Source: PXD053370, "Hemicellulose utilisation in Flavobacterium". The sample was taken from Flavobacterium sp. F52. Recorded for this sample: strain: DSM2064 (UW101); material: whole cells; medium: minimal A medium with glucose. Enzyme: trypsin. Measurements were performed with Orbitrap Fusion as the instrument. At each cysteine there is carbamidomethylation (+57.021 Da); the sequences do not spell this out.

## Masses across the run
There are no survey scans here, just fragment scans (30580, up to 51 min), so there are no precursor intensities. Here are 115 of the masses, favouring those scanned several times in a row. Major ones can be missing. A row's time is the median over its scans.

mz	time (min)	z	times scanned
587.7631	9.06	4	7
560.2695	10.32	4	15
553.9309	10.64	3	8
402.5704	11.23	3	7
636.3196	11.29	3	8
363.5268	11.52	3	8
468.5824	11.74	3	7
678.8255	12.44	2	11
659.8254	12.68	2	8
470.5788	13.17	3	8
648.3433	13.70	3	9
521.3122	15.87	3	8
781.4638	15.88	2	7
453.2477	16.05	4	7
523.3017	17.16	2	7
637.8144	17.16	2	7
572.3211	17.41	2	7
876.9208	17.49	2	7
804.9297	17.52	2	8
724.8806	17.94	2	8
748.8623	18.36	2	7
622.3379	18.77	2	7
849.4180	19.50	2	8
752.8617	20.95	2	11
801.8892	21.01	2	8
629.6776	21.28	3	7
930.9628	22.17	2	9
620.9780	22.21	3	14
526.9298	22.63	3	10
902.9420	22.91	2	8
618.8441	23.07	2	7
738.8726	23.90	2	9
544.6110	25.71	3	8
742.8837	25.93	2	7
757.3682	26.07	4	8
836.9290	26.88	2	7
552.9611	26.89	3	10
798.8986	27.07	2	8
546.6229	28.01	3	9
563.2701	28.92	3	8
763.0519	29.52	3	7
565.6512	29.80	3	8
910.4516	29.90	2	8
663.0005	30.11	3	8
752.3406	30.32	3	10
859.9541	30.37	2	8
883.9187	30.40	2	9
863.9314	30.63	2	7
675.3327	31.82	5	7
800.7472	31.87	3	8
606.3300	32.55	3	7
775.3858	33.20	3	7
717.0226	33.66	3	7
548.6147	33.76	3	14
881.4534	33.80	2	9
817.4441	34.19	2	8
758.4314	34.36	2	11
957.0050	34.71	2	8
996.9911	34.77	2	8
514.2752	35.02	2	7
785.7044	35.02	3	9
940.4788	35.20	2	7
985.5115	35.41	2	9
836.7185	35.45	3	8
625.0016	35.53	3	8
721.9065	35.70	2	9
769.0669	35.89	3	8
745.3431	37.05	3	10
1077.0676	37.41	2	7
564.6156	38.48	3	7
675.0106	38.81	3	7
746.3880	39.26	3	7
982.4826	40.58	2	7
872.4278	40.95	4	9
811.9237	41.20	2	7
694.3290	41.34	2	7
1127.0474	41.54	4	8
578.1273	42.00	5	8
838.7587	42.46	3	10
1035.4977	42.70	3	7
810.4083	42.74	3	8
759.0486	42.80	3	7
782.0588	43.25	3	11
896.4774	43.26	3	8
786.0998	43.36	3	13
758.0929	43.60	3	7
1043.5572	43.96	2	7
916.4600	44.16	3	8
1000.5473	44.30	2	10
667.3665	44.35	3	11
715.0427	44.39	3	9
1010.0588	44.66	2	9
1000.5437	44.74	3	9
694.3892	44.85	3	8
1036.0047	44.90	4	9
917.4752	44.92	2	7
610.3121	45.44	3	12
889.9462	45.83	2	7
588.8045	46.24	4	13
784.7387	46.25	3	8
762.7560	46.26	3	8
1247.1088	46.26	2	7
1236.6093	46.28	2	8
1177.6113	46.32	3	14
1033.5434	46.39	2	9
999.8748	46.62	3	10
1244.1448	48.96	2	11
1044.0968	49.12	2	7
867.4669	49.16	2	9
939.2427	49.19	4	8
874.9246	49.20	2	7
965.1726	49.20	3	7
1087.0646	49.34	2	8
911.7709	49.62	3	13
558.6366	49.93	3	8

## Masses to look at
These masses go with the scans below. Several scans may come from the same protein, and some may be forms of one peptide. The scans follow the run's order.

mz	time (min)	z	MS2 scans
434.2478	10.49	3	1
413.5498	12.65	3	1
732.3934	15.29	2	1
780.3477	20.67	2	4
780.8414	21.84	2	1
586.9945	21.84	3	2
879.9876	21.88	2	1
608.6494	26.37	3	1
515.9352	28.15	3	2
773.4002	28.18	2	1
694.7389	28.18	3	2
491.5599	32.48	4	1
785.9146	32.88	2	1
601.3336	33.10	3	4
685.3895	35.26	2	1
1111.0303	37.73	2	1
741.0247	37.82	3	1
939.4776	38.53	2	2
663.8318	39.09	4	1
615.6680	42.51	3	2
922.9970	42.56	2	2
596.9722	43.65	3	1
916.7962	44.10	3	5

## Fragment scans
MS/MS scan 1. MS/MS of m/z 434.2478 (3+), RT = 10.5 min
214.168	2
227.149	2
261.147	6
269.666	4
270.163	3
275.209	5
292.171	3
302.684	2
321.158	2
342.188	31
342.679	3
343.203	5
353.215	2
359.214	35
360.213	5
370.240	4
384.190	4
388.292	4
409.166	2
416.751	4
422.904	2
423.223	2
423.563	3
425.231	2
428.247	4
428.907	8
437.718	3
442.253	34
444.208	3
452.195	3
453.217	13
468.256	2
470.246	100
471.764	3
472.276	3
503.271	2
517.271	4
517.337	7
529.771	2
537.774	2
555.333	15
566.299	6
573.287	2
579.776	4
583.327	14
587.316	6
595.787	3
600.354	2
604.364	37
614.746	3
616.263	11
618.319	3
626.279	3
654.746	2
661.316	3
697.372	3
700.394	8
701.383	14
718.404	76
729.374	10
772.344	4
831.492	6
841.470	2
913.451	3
First choice: RANQINSEIKK - 0.99
Annotated peaks: 275.21 y2, 292.17 b5 2+, 302.68 y5 2+, 342.19 b3, 384.19 b7-NH3 2+, 388.29 y3, 428.25 p-H2O 3+, 442.25 a4, 444.21 int. INSE, 453.22 b4-NH3, 470.25 b4, 471.76 y8-NH3 2+, 517.34 y4, 555.33 a5, 566.30 b5-NH3, 583.33 b5, 604.36 y5, 697.37 b6, 700.39 y6-H2O, 701.38 y6-NH3, 718.40 y6, 831.49 y7, 913.45 b8

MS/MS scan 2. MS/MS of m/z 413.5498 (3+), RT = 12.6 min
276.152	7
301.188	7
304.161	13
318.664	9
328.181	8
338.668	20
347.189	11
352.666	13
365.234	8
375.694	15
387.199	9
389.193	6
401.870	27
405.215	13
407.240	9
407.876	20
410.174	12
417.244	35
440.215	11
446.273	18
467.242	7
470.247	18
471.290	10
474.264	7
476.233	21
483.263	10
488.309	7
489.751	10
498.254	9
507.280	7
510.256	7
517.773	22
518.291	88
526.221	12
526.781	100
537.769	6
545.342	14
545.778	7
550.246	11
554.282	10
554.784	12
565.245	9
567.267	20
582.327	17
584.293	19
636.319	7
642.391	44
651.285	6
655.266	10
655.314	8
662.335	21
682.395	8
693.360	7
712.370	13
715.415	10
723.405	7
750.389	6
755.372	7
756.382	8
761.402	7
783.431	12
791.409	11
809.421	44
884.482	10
First choice: WSRPGHTIER - 0.99
Annotated peaks: 304.16 y2, 328.18 y5 2+, 352.67 b6-NH3 2+, 405.22 y7 2+, 407.88 p-NH3 3+, 417.24 y3, 474.26 y8-H2O 2+, 483.26 y8 2+, 517.77 y9-H2O 2+, 518.29 y4, 526.78 y9 2+, 567.27 b5-NH3, 584.29 b5, 712.37 y6, 791.41 y7-H2O, 809.42 y7
Apparently also in the isolation window: VKHLVSVEEAK, 3+, precursor 413.57. Ions: 347.19 y3, 476.23 y4, 662.34 y6, 761.40 y7

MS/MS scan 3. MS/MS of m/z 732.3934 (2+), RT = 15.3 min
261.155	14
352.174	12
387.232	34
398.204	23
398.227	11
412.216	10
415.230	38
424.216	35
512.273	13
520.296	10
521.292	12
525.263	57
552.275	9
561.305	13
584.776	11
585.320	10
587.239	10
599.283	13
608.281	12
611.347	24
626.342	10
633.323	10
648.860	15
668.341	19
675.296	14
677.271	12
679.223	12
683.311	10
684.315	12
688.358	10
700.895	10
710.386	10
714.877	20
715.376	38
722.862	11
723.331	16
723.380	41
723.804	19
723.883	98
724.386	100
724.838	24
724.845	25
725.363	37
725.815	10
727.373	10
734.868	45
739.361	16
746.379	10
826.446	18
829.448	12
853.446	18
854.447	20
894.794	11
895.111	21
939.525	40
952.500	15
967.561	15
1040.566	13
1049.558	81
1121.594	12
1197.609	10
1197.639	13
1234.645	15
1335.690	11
First choice: KTNAPVNTITYNK - 0.99
Annotated peaks: 261.16 y2, 387.23 a4, 398.20 b4-NH3, 412.22 int. PVNT, 415.23 b4, 424.22 y3, 512.27 b5, 525.26 y4, 611.35 b6, 668.34 y12 2+, 723.38 p-H2O 2+, 723.88 p-NH3 2+, 724.39 p-NH3 2+ isotope, 826.45 b8, 853.45 y7, 939.53 b9, 952.50 y8, 1040.57 b10, 1049.56 y9, 1234.65 y11, 1335.69 y12

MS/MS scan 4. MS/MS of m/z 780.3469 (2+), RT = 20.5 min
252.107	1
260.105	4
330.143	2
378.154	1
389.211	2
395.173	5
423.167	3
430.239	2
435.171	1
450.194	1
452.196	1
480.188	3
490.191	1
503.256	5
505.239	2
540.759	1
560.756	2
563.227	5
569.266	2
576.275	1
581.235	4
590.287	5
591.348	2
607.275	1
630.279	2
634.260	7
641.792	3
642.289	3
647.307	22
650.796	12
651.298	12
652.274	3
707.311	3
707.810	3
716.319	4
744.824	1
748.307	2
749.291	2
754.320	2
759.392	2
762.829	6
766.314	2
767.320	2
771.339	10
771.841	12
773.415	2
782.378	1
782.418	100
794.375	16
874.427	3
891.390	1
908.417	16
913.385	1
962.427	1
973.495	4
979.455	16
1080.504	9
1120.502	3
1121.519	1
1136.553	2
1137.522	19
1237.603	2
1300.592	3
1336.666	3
First choice: AGMYGTANFGSNNQK - 0.99
Annotated peaks: 260.11 b3, 389.21 y3, 395.17 a4, 423.17 b4, 452.20 a5, 480.19 b5, 503.26 y4, 540.76 y10 2+, 560.76 y11-NH3 2+, 563.23 b6-H2O, 569.27 y11 2+, 581.24 b6, 590.29 y5, 630.28 y6-NH3, 634.26 b7-H2O, 641.79 y12-H2O 2+, 642.29 y12-NH3 2+, 647.31 y6, 650.80 y12 2+, 651.30 y12 2+ isotope, 652.27 b7, 707.31 y13-H2O 2+, 707.81 y13-NH3 2+, 716.32 y13 2+, 744.82 y14 2+, 748.31 b8-H2O, 749.29 b8-NH3, 766.31 b8, 771.34 p-H2O 2+, 771.84 p-NH3 2+, 794.38 y7, 891.39 y8-NH3, 908.42 y8, 913.39 b9, 962.43 y9-NH3, 979.46 y9, 1080.50 y10, 1120.50 y11-NH3, 1137.52 y11, 1300.59 y12

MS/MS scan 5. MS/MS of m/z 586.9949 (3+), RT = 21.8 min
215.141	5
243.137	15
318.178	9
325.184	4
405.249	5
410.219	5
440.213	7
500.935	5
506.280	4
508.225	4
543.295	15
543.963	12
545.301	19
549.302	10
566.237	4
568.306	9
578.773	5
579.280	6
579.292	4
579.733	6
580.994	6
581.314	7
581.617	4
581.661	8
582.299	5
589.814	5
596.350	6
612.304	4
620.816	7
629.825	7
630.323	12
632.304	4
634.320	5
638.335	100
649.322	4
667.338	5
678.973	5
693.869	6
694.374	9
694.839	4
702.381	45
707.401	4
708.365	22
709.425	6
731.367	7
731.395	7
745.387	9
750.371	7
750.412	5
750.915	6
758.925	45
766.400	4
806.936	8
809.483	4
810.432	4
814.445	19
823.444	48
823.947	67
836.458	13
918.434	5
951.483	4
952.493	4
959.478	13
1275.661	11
First choice: IEIKPQVDKYNINGK - 0.99
Annotated peaks: 215.14 a2, 243.14 b2, 318.18 y3, 325.18 int. PQV, 410.22 y7-NH3 2+, 440.21 int. PQVD, 545.30 y5, 549.30 y14 3+, 568.31 int. PQVDK, 580.99 p-H2O 3+, 581.31 p-NH3 3+, 589.81 y10 2+, 629.83 y11-NH3 2+, 638.34 y11 2+, 693.87 y12-NH3 2+, 694.37 y12-NH3 2+ isotope, 702.38 y12 2+, 708.37 y6, 709.43 b6, 731.37 int. PQVDKY, 750.41 y13-NH3 2+, 750.92 y13-NH3 2+ isotope, 758.93 y13 2+, 806.94 b14 2+, 814.45 y14-H2O 2+, 823.44 y14 2+, 823.95 y14 2+ isotope, 836.46 y7, 951.48 y8, 952.49 y8 isotope, 1275.66 y11

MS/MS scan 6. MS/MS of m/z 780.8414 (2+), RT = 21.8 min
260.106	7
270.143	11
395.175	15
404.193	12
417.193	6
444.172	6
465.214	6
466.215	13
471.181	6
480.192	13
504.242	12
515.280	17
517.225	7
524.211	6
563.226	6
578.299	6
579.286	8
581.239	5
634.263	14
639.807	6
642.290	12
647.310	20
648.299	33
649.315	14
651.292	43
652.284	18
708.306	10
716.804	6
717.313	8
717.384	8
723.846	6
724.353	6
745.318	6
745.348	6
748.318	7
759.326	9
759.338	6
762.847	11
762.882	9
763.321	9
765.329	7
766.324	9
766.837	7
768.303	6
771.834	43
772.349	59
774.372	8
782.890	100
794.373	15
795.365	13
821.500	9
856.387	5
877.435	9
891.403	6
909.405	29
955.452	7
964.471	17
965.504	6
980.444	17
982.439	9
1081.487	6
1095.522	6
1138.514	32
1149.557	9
First choice: AGMYGTANFGSN[+0.9840]NQK - 0.45 or AGMYGTANFGSNN[+0.9840]QK - 0.40 or AGMYGTANFGSNNQ[+0.9840]K - 0.15
Localization is not certain.
Annotated peaks (top candidate): 260.11 b3, 480.19 b5, 504.24 y4, 563.23 b6-H2O, 581.24 b6, 634.26 b7-H2O, 642.29 y12-H2O 2+, 648.30 y6, 651.29 y12 2+, 652.28 b7, 708.31 y13-NH3 2+, 716.80 y13 2+, 745.32 y14 2+, 748.32 b8-H2O, 766.32 b8, 771.83 p-H2O 2+, 795.37 y7, 891.40 y8-H2O, 909.41 y8, 980.44 y9, 1081.49 y10, 1138.51 y11

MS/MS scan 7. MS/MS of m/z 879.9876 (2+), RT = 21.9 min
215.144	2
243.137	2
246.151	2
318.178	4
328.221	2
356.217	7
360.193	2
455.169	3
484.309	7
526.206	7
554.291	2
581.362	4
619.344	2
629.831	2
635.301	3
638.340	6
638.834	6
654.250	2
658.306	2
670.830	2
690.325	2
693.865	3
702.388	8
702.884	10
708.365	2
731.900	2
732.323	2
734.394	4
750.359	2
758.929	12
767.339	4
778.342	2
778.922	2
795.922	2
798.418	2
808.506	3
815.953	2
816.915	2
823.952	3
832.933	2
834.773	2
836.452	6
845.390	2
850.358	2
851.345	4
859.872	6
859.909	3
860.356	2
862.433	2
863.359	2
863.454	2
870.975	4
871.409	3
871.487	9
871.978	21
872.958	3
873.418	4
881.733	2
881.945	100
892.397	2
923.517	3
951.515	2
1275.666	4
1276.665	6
Same neutral mass as scan 5, at another charge and at about the same time. The peaks in common include scan 5's b2, y3, y6, y7, y11, y11 2+, y12 2+ and y13 2+.
First choice: IEIKPQVDKYNINGK - 0.99
Annotated peaks: 243.14 b2, 318.18 y3, 328.22 a3, 356.22 b3, 484.31 b4, 581.36 b5, 629.83 y11-NH3 2+, 638.34 y11 2+, 693.87 y12-NH3 2+, 702.39 y12 2+, 702.88 y12 2+ isotope, 708.37 y6, 758.93 y13 2+, 798.42 b14-NH3 2+, 808.51 b7, 836.45 y7, 870.98 p-H2O 2+, 871.49 p-NH3 2+, 923.52 b8, 1275.67 y11, 1276.67 y11 isotope

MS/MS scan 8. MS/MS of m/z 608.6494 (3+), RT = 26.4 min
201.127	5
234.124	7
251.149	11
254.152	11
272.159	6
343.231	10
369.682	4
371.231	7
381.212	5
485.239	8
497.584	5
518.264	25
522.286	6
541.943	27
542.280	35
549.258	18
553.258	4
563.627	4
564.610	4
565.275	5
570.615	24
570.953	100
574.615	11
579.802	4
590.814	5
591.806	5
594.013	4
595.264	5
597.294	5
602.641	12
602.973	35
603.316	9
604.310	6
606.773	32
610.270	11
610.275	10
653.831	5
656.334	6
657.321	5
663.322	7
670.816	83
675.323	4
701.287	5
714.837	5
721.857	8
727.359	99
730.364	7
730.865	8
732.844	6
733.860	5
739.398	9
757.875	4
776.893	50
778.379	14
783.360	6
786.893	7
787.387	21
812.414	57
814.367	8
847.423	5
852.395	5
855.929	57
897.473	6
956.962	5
First choice: LSAVLKDENDRNFFR - 0.99
Annotated peaks: 254.15 b3-H2O, 272.16 b3, 343.23 a4, 371.23 b4, 518.26 y12 3+, 541.94 y13 3+, 542.28 y13 3+ isotope, 549.26 y8 2+, 570.95 y14 3+, 602.64 p-H2O 3+, 602.97 p-NH3 3+, 606.77 y9 2+, 670.82 y10 2+, 727.36 y11 2+, 739.40 y5, 776.89 y12 2+, 812.41 y13 2+, 847.42 y14-NH3 2+, 855.93 y14 2+

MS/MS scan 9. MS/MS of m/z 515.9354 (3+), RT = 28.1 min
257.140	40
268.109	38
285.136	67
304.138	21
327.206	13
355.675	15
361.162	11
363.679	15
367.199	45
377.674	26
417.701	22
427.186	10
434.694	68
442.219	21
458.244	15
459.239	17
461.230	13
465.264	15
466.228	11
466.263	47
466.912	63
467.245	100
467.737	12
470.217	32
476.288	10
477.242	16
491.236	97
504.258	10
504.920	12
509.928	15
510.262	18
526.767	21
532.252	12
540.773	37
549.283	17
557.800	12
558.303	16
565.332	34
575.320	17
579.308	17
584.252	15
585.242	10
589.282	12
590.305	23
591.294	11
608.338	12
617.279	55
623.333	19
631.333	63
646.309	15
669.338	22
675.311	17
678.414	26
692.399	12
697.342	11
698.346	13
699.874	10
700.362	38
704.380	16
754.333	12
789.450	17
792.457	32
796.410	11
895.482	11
First choice: FHFNAHNLVVYGK - 0.99
Annotated peaks: 257.14 a2, 285.14 b2, 367.20 y3, 377.67 b6 2+, 434.69 b7 2+, 465.26 y8 2+, 466.26 y4, 466.91 y12 3+, 467.25 y12 3+ isotope, 491.24 b8 2+, 509.93 p-H2O 3+, 510.26 p-NH3 3+, 532.25 b9-NH3 2+, 540.77 b9 2+, 549.28 y10-NH3 2+, 557.80 y10 2+, 558.30 y10 2+ isotope, 565.33 y5, 589.28 a5, 590.31 b10 2+, 617.28 b5, 631.33 y11 2+, 678.41 y6, 699.87 y12 2+, 754.33 b6, 792.46 y7

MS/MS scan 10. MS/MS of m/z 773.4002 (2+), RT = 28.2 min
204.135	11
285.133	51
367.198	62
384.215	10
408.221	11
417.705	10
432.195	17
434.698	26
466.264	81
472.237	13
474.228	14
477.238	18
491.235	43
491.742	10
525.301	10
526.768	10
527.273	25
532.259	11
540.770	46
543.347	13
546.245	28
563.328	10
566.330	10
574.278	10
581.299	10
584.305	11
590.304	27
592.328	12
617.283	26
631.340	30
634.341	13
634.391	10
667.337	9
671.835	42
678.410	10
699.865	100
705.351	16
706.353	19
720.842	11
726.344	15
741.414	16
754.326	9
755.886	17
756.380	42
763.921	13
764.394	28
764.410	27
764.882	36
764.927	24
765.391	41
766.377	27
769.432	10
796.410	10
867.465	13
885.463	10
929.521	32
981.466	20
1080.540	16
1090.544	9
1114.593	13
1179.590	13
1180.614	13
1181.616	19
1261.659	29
Same neutral mass as scan 9, at another charge and at about the same time. The peaks in common include scan 9's b8 2+, b9 2+, b10 2+, y3, y4, y6, y11 2+ and y12 2+.
First choice: FHFNAHNLVVYGK - 0.99
Annotated peaks: 204.14 y2, 285.13 b2, 367.20 y3, 432.20 b3, 434.70 b7 2+, 466.26 y4, 491.24 b8 2+, 532.26 b9-NH3 2+, 540.77 b9 2+, 546.25 b4, 581.30 b10-H2O 2+, 590.30 b10 2+, 617.28 b5, 631.34 y11 2+, 671.84 b11 2+, 678.41 y6, 699.87 y12 2+, 764.39 p-H2O 2+, 764.88 p-NH3 2+, 929.52 y8, 981.47 b8, 1080.54 b9, 1114.59 y10, 1179.59 b10, 1261.66 y11

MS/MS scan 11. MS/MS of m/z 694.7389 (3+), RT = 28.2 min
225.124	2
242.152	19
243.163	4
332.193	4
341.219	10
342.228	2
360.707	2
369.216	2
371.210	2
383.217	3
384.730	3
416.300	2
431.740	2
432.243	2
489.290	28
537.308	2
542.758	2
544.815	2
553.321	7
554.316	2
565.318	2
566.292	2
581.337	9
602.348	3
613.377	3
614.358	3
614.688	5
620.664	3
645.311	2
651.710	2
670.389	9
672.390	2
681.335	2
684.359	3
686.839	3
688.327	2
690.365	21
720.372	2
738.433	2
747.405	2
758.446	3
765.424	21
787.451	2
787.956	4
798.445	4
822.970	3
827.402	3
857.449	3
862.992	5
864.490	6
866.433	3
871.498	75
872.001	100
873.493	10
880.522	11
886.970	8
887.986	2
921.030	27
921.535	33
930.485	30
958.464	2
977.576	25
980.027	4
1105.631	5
First choice: unidentified

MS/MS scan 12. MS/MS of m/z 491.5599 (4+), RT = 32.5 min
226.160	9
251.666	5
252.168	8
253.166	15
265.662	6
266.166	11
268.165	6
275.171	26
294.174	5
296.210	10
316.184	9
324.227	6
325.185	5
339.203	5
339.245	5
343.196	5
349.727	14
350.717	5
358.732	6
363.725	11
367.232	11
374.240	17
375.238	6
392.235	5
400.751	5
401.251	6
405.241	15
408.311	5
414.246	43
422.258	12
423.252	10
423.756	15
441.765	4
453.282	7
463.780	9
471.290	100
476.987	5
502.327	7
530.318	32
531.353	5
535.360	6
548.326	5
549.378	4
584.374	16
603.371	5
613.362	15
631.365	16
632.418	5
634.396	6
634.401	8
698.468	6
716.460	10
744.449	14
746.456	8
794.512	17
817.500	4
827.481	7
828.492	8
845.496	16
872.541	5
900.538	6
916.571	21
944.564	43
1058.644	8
First choice: [+26.0157]-LRPHTLTVPKPLIPVAGK - 0.85
Annotated peaks: 265.66 b4 2+, 268.17 int. PVA, 275.17 y3, 296.21 b2, 316.18 b5 2+, 324.23 int. PLI, 325.19 int. PVAG, 363.73 b6-H2O 2+, 374.24 y4, 414.25 b7-H2O 2+, 423.25 b7 2+, 463.78 b8-H2O 2+, 471.29 y5, 502.33 a4, 530.32 b4, 549.38 int. PKPLI, 584.37 y6, 603.37 a5, 613.36 b5-H2O, 631.37 b5, 744.45 b6, 794.51 y8, 817.50 a7, 827.48 b7-H2O, 828.49 b7-H2O isotope, 845.50 b7, 900.54 b17-NH3 2+, 916.57 a8, 944.56 b8

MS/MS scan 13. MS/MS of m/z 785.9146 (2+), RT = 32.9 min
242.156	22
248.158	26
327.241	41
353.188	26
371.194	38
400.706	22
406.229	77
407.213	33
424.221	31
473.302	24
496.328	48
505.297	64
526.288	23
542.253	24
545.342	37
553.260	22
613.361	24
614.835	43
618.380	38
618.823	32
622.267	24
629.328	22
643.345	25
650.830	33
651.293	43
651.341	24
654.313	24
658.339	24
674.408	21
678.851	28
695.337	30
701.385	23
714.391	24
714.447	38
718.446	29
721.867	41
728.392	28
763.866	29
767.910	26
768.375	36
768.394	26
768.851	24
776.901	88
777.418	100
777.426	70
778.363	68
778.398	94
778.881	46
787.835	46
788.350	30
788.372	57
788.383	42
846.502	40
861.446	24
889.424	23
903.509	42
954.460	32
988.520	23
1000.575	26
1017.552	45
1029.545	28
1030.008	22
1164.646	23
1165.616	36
First choice: KMFFNGEVLVASTK - 0.99
Annotated peaks: 248.16 y2, 406.23 y4, 407.21 b3, 505.30 y5, 618.38 y6, 618.82 b11 2+, 651.29 b5-NH3, 721.87 y13 2+, 776.90 p-H2O 2+, 777.42 p-NH3 2+, 846.50 y8, 903.51 y9, 1017.55 y10, 1165.62 b10

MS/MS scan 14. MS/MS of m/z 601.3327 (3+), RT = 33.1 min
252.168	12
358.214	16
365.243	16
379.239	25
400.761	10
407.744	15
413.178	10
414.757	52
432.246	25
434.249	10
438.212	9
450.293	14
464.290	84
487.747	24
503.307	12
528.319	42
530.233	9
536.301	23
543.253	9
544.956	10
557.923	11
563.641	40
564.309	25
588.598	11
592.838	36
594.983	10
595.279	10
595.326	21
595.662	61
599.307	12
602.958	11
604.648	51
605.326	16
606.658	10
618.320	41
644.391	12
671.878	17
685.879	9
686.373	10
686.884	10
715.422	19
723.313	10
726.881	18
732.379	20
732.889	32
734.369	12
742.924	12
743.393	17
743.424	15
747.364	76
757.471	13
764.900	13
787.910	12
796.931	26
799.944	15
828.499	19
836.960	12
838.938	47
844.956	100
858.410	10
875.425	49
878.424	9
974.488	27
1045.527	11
First choice: LPKPHALAVQEWLDGK - 0.99
Annotated peaks: 379.24 b7 2+, 414.76 b8 2+, 432.25 y4, 434.25 int. KPHA, 438.21 y7 2+, 464.29 b9 2+, 487.75 y8 2+, 528.32 b10 2+, 543.25 int. VQEW, 563.64 y15 3+, 592.84 b11 2+, 595.33 p-H2O 3+, 595.66 p-NH3 3+, 618.32 y5, 644.39 b6, 685.88 b12 2+, 732.38 y13 2+, 747.36 y6, 757.47 b7, 787.91 y14-NH3 2+, 799.94 b14 2+, 828.50 b8, 844.96 y15 2+, 858.41 y7-NH3, 875.43 y7, 974.49 y8, 1045.53 y9

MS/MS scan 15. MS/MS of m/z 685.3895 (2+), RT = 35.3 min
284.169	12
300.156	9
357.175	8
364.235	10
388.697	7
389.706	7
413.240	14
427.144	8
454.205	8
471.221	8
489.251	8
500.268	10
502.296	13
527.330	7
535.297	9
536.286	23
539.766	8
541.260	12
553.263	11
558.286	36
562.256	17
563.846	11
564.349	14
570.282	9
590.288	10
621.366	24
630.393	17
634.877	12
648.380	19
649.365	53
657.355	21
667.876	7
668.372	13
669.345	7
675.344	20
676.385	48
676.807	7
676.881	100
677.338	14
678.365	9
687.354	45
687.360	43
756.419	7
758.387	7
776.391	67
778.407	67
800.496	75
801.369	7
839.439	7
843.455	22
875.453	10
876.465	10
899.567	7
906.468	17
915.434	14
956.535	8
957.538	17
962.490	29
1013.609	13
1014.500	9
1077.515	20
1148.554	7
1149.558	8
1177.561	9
First choice: QDLNVGIKDVIR - 0.99
Annotated peaks: 357.18 b3, 471.22 b4, 502.30 y4, 553.26 b5-NH3, 563.85 y10 2+, 564.35 y10 2+ isotope, 570.28 b5, 621.37 y11 2+, 630.39 y5, 676.39 p-H2O 2+, 676.88 p-NH3 2+, 800.50 y7, 899.57 y8, 1013.61 y9

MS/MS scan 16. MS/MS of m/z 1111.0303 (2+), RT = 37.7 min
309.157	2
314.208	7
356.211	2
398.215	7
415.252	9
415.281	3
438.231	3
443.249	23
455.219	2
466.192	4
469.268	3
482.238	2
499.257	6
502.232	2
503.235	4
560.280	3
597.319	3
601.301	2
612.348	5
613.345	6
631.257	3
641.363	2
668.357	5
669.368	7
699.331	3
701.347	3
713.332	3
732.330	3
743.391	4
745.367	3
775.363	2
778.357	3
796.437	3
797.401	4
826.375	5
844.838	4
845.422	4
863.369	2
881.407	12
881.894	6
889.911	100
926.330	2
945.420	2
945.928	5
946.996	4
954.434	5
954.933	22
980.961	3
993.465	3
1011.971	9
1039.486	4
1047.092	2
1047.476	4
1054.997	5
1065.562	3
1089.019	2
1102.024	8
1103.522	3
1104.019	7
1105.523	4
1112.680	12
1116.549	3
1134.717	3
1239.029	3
First choice: LSIEPGAEFTATCTMLTHNK - 0.99
Annotated peaks: 314.21 b3, 398.22 y3, 415.25 a4, 443.25 b4, 482.24 y4-NH3, 499.26 y4, 502.23 int. PGAEF, 597.32 b6, 612.35 y5, 668.36 b7, 743.39 y6, 797.40 b8, 881.41 y16-NH3 2+, 889.91 y16 2+, 945.42 y17-H2O 2+, 945.93 y17-NH3 2+, 954.43 y17 2+, 980.96 b18 2+, 1102.02 p-H2O 2+, 1105.52 y9, 1116.55 b11

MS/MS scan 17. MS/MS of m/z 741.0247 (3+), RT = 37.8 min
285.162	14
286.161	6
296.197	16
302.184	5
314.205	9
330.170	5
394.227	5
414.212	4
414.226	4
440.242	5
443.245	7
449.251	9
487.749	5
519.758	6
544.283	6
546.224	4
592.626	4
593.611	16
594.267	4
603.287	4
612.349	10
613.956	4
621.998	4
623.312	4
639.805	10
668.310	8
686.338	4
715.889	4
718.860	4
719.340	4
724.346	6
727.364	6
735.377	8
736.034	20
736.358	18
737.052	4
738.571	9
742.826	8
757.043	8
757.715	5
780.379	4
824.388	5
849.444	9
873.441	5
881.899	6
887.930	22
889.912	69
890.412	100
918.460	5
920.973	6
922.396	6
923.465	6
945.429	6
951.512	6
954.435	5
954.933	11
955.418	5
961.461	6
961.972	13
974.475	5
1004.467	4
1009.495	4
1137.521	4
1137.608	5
Same neutral mass as scan 16, at another charge and at about the same time. Shared peaks include that scan's b3, b4, y5, y16 2+ and y17 2+.
First choice: LSIEPGAEFTATCTMLTHNK - 0.60
Annotated peaks: 296.20 b3-H2O, 314.21 b3, 414.21 y7-NH3 2+, 443.25 b4, 612.35 y5, 889.91 y16 2+, 890.41 y16 2+ isotope, 945.43 y17-H2O 2+, 954.44 y17 2+, 954.93 y17 2+ isotope, 1004.47 y8

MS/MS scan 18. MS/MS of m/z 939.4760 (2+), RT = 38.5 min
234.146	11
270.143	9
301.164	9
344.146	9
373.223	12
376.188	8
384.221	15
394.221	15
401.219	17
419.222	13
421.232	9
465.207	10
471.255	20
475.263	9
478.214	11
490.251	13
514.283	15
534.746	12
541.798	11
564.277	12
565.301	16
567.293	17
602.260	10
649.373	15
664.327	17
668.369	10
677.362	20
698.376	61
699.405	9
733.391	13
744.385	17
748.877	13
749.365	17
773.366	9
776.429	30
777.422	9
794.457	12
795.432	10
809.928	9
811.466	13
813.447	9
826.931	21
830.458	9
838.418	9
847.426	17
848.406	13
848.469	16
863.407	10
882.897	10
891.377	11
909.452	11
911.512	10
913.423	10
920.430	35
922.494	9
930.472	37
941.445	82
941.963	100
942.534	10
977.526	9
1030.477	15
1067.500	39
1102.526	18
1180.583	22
First choice: AIQASNILFGNSTADDLK - 0.90
Annotated peaks: 344.15 int. DDL, 384.22 b4, 471.26 b5, 490.25 y4, 567.29 b6-H2O, 698.38 b7, 749.37 y7, 811.47 b8, 838.42 y16-H2O 2+, 847.43 y16 2+, 863.41 y8, 920.43 y9, 930.47 p-H2O 2+, 1067.50 y10, 1180.58 y11
Apparently also in the isolation window: GPFVYLVAGDNPEVNASK, 2+, precursor 938.97. Ions: 234.15 y2, 401.22 b4, 419.22 y4, 564.28 b5, 677.36 b6, 744.39 y7, 776.43 b7, 1030.48 y10

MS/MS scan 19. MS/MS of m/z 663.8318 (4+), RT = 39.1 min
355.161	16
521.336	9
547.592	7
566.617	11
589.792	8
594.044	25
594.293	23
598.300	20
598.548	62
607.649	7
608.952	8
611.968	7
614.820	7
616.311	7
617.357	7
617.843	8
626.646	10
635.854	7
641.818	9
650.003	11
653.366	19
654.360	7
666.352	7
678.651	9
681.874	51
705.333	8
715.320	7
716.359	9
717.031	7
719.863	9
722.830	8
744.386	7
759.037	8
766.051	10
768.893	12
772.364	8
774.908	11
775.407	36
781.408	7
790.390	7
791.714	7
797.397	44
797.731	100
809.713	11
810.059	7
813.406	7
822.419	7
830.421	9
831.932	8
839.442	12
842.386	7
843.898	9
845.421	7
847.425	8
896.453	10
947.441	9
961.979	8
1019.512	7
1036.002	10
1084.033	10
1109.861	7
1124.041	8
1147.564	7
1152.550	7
First choice: YVPQELMDQWELRDPVTNYKK - 0.90
Annotated peaks: 598.30 y19 4+, 617.36 y10 2+, 653.37 y5, 681.87 y11 2+, 774.91 y12 2+, 797.40 y19 3+, 797.73 y19 3+ isotope, 830.42 y20 3+, 896.45 y14 2+, 961.98 y15 2+

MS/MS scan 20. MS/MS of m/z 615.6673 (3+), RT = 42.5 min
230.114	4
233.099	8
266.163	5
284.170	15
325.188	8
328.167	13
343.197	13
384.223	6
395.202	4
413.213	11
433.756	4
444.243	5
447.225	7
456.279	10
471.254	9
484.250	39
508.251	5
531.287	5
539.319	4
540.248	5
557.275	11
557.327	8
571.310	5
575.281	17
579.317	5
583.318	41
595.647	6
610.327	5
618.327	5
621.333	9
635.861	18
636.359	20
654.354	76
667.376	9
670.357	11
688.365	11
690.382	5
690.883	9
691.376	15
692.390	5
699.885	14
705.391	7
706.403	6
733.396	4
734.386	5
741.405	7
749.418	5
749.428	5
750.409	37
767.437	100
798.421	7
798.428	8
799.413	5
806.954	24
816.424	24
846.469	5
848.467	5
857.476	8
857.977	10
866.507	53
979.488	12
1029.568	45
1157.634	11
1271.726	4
First choice: MTITQLQYVLAVAEHK - 0.99
Annotated peaks: 230.11 int. TQ, 284.17 y2, 325.19 int. ITQ-H2O, 328.17 b3-H2O, 343.20 int. ITQ, 384.22 y7 2+, 395.20 y3-H2O, 413.21 y3, 433.76 y8 2+, 444.24 int. TITQ, 447.23 b4, 456.28 int. ITQL, 471.25 int. TQLQ, 484.25 y4, 557.28 b5-H2O, 575.28 b5, 579.32 y10 2+, 583.32 y5, 635.86 y11 2+, 636.36 y11 2+ isotope, 654.35 y6, 670.36 b6-H2O, 688.37 b6, 690.88 y12-H2O 2+, 691.38 y12-NH3 2+, 699.89 y12 2+, 741.41 y13-H2O 2+, 749.43 y7-H2O, 750.41 y13 2+, 767.44 y7, 798.42 b7-H2O, 806.95 y14 2+, 816.42 b7, 848.47 y15-H2O 2+, 857.48 y15 2+, 857.98 y15 2+ isotope, 866.51 y8, 979.49 b8, 1029.57 y9, 1157.63 y10

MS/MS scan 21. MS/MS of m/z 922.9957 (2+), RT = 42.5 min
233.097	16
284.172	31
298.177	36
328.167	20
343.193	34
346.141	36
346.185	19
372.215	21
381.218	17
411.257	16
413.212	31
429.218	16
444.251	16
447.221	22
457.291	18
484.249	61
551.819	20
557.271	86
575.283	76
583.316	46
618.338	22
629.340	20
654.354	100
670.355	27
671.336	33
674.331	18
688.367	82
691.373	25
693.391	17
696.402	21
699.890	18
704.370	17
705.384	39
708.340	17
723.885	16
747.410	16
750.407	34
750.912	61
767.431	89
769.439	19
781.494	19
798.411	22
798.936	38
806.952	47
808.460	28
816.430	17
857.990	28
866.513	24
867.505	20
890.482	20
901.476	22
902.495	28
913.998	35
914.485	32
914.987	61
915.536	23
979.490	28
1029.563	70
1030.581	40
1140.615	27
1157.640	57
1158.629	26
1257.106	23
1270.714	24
The same neutral mass as scan 20, in a different charge state and at about the same time. The peaks in common include that scan's y6, y7, y8, y9, y10, y12 2+, y13 2+ and y14 2+.
First choice: MTITQLQYVLAVAEHK - 0.99
Annotated peaks: 233.10 b2, 284.17 y2, 328.17 b3-H2O, 343.19 int. ITQ, 346.19 b3, 413.21 y3, 429.22 b4-H2O, 447.22 b4, 484.25 y4, 557.27 b5-H2O, 575.28 b5, 583.32 y5, 654.35 y6, 670.36 b6-H2O, 671.34 b6-NH3, 688.37 b6, 691.37 y12-NH3 2+, 699.89 y12 2+, 750.41 y13 2+, 750.91 y13 2+ isotope, 767.43 y7, 798.41 b7-H2O, 806.95 y14 2+, 816.43 b7, 866.51 y8, 914.00 p-H2O 2+, 914.49 p-NH3 2+, 914.99 p-NH3 2+ isotope, 979.49 b8, 1029.56 y9, 1140.62 y10-NH3, 1157.64 y10, 1270.71 y11

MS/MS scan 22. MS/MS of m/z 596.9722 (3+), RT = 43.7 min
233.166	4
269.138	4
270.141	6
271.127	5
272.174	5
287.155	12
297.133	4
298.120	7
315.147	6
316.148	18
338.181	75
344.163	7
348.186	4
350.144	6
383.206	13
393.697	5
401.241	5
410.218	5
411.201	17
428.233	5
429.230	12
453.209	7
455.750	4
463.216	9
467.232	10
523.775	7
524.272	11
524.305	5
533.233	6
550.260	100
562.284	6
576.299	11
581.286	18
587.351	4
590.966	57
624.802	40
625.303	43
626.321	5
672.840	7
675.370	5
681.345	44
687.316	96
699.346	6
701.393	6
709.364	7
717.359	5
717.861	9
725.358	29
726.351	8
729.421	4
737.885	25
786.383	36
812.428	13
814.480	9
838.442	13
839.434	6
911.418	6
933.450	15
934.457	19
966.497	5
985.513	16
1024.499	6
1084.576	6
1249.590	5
First choice: QWLLSDLFVHPDYR - 0.99
Annotated peaks: 297.13 b2-H2O, 298.12 b2-NH3, 315.15 b2, 316.15 int. LSD, 338.18 y2, 344.16 y5 2+, 350.14 int. HPD, 393.70 y6 2+, 410.22 b3-H2O, 411.20 b3-NH3, 428.23 b3, 429.23 int. LLSD, 453.21 y3, 463.22 int. SDLF, 467.23 y7 2+, 523.78 y8 2+, 533.23 y4-NH3, 550.26 y4, 581.29 y9 2+, 590.97 p-H2O 3+, 624.80 y10 2+, 625.30 y10 2+ isotope, 681.35 y11 2+, 687.32 y5, 717.36 b12-H2O 2+, 717.86 b12-NH3 2+, 725.36 b6-H2O, 726.35 b6-NH3, 737.89 y12 2+, 786.38 y6, 838.44 b7-H2O, 839.43 b7-NH3, 933.45 y7, 985.51 b8-H2O, 1084.58 b9-H2O

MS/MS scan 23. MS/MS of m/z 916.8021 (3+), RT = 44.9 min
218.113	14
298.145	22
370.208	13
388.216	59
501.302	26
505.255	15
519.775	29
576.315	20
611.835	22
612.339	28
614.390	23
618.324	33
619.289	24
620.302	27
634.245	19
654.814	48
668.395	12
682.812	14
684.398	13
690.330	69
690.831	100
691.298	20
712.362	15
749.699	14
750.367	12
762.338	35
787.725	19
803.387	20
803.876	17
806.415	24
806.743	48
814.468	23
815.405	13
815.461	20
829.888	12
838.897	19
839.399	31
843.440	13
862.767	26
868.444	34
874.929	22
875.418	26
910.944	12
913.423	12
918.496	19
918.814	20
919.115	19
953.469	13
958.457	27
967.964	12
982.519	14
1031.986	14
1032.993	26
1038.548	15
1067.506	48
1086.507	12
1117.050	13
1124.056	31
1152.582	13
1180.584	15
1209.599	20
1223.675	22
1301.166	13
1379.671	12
First choice: unassigned
Part of the spectrum fits: YLNNIKDNFDAAPEAASVEALIGLAQ, 3+, precursor 916.46. Ions: 218.11 y2, 388.22 y4, 501.30 y5, 614.39 y6, 618.32 b5, 814.47 y8

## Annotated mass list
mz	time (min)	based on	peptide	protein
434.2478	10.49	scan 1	RANQINSEIKK	RNA polymerase Rpb6 (A0A1G5GU61)
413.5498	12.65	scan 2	WSRPGHTIER	-
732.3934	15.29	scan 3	KTNAPVNTITYNK	RNA polymerase Rpb6 (A0A1G5GU61)
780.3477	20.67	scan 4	AGMYGTANFGSNNQK	-
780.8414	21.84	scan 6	AGMYGTANFGSN[+0.9840]NQK (site uncertain)	-
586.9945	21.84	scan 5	IEIKPQVDKYNINGK	-
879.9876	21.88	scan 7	IEIKPQVDKYNINGK	-
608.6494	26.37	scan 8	LSAVLKDENDRNFFR	-
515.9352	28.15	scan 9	FHFNAHNLVVYGK	Peptidase (A0AAC9GHT7)
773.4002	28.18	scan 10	FHFNAHNLVVYGK	Peptidase (A0AAC9GHT7)
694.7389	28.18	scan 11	unlabelled	-
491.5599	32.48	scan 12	[+26.0157]-LRPHTLTVPKPLIPVAGK	Glucose-1-phosphate thymidylyltransferase (A0ABY0LBR9)
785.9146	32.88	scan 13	KMFFNGEVLVASTK	-
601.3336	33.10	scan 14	LPKPHALAVQEWLDGK	RNA polymerase Rpb6 (A0A1G5GU61)
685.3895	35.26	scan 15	QDLNVGIKDVIR	-
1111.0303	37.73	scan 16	LSIEPGAEFTATCTMLTHNK	-
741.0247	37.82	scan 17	LSIEPGAEFTATCTMLTHNK (uncertain)	-
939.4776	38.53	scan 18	AIQASNILFGNSTADDLK	-
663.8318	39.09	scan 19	YVPQELMDQWELRDPVTNYKK	-
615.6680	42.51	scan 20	MTITQLQYVLAVAEHK	LysR family transcriptional regulator (A0A444W4X2)
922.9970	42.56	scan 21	MTITQLQYVLAVAEHK	LysR family transcriptional regulator (A0A444W4X2)
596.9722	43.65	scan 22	QWLLSDLFVHPDYR	-
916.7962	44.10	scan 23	unlabelled	-

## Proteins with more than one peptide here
- Scans 1, 3 and 14: 3 peptides of RNA polymerase Rpb6 (BB050_04289, A0A1G5GU61, Flavobacterium anhuiense). These scans cover residues 5-17, 37-47 and 82-97 of its 105 residues.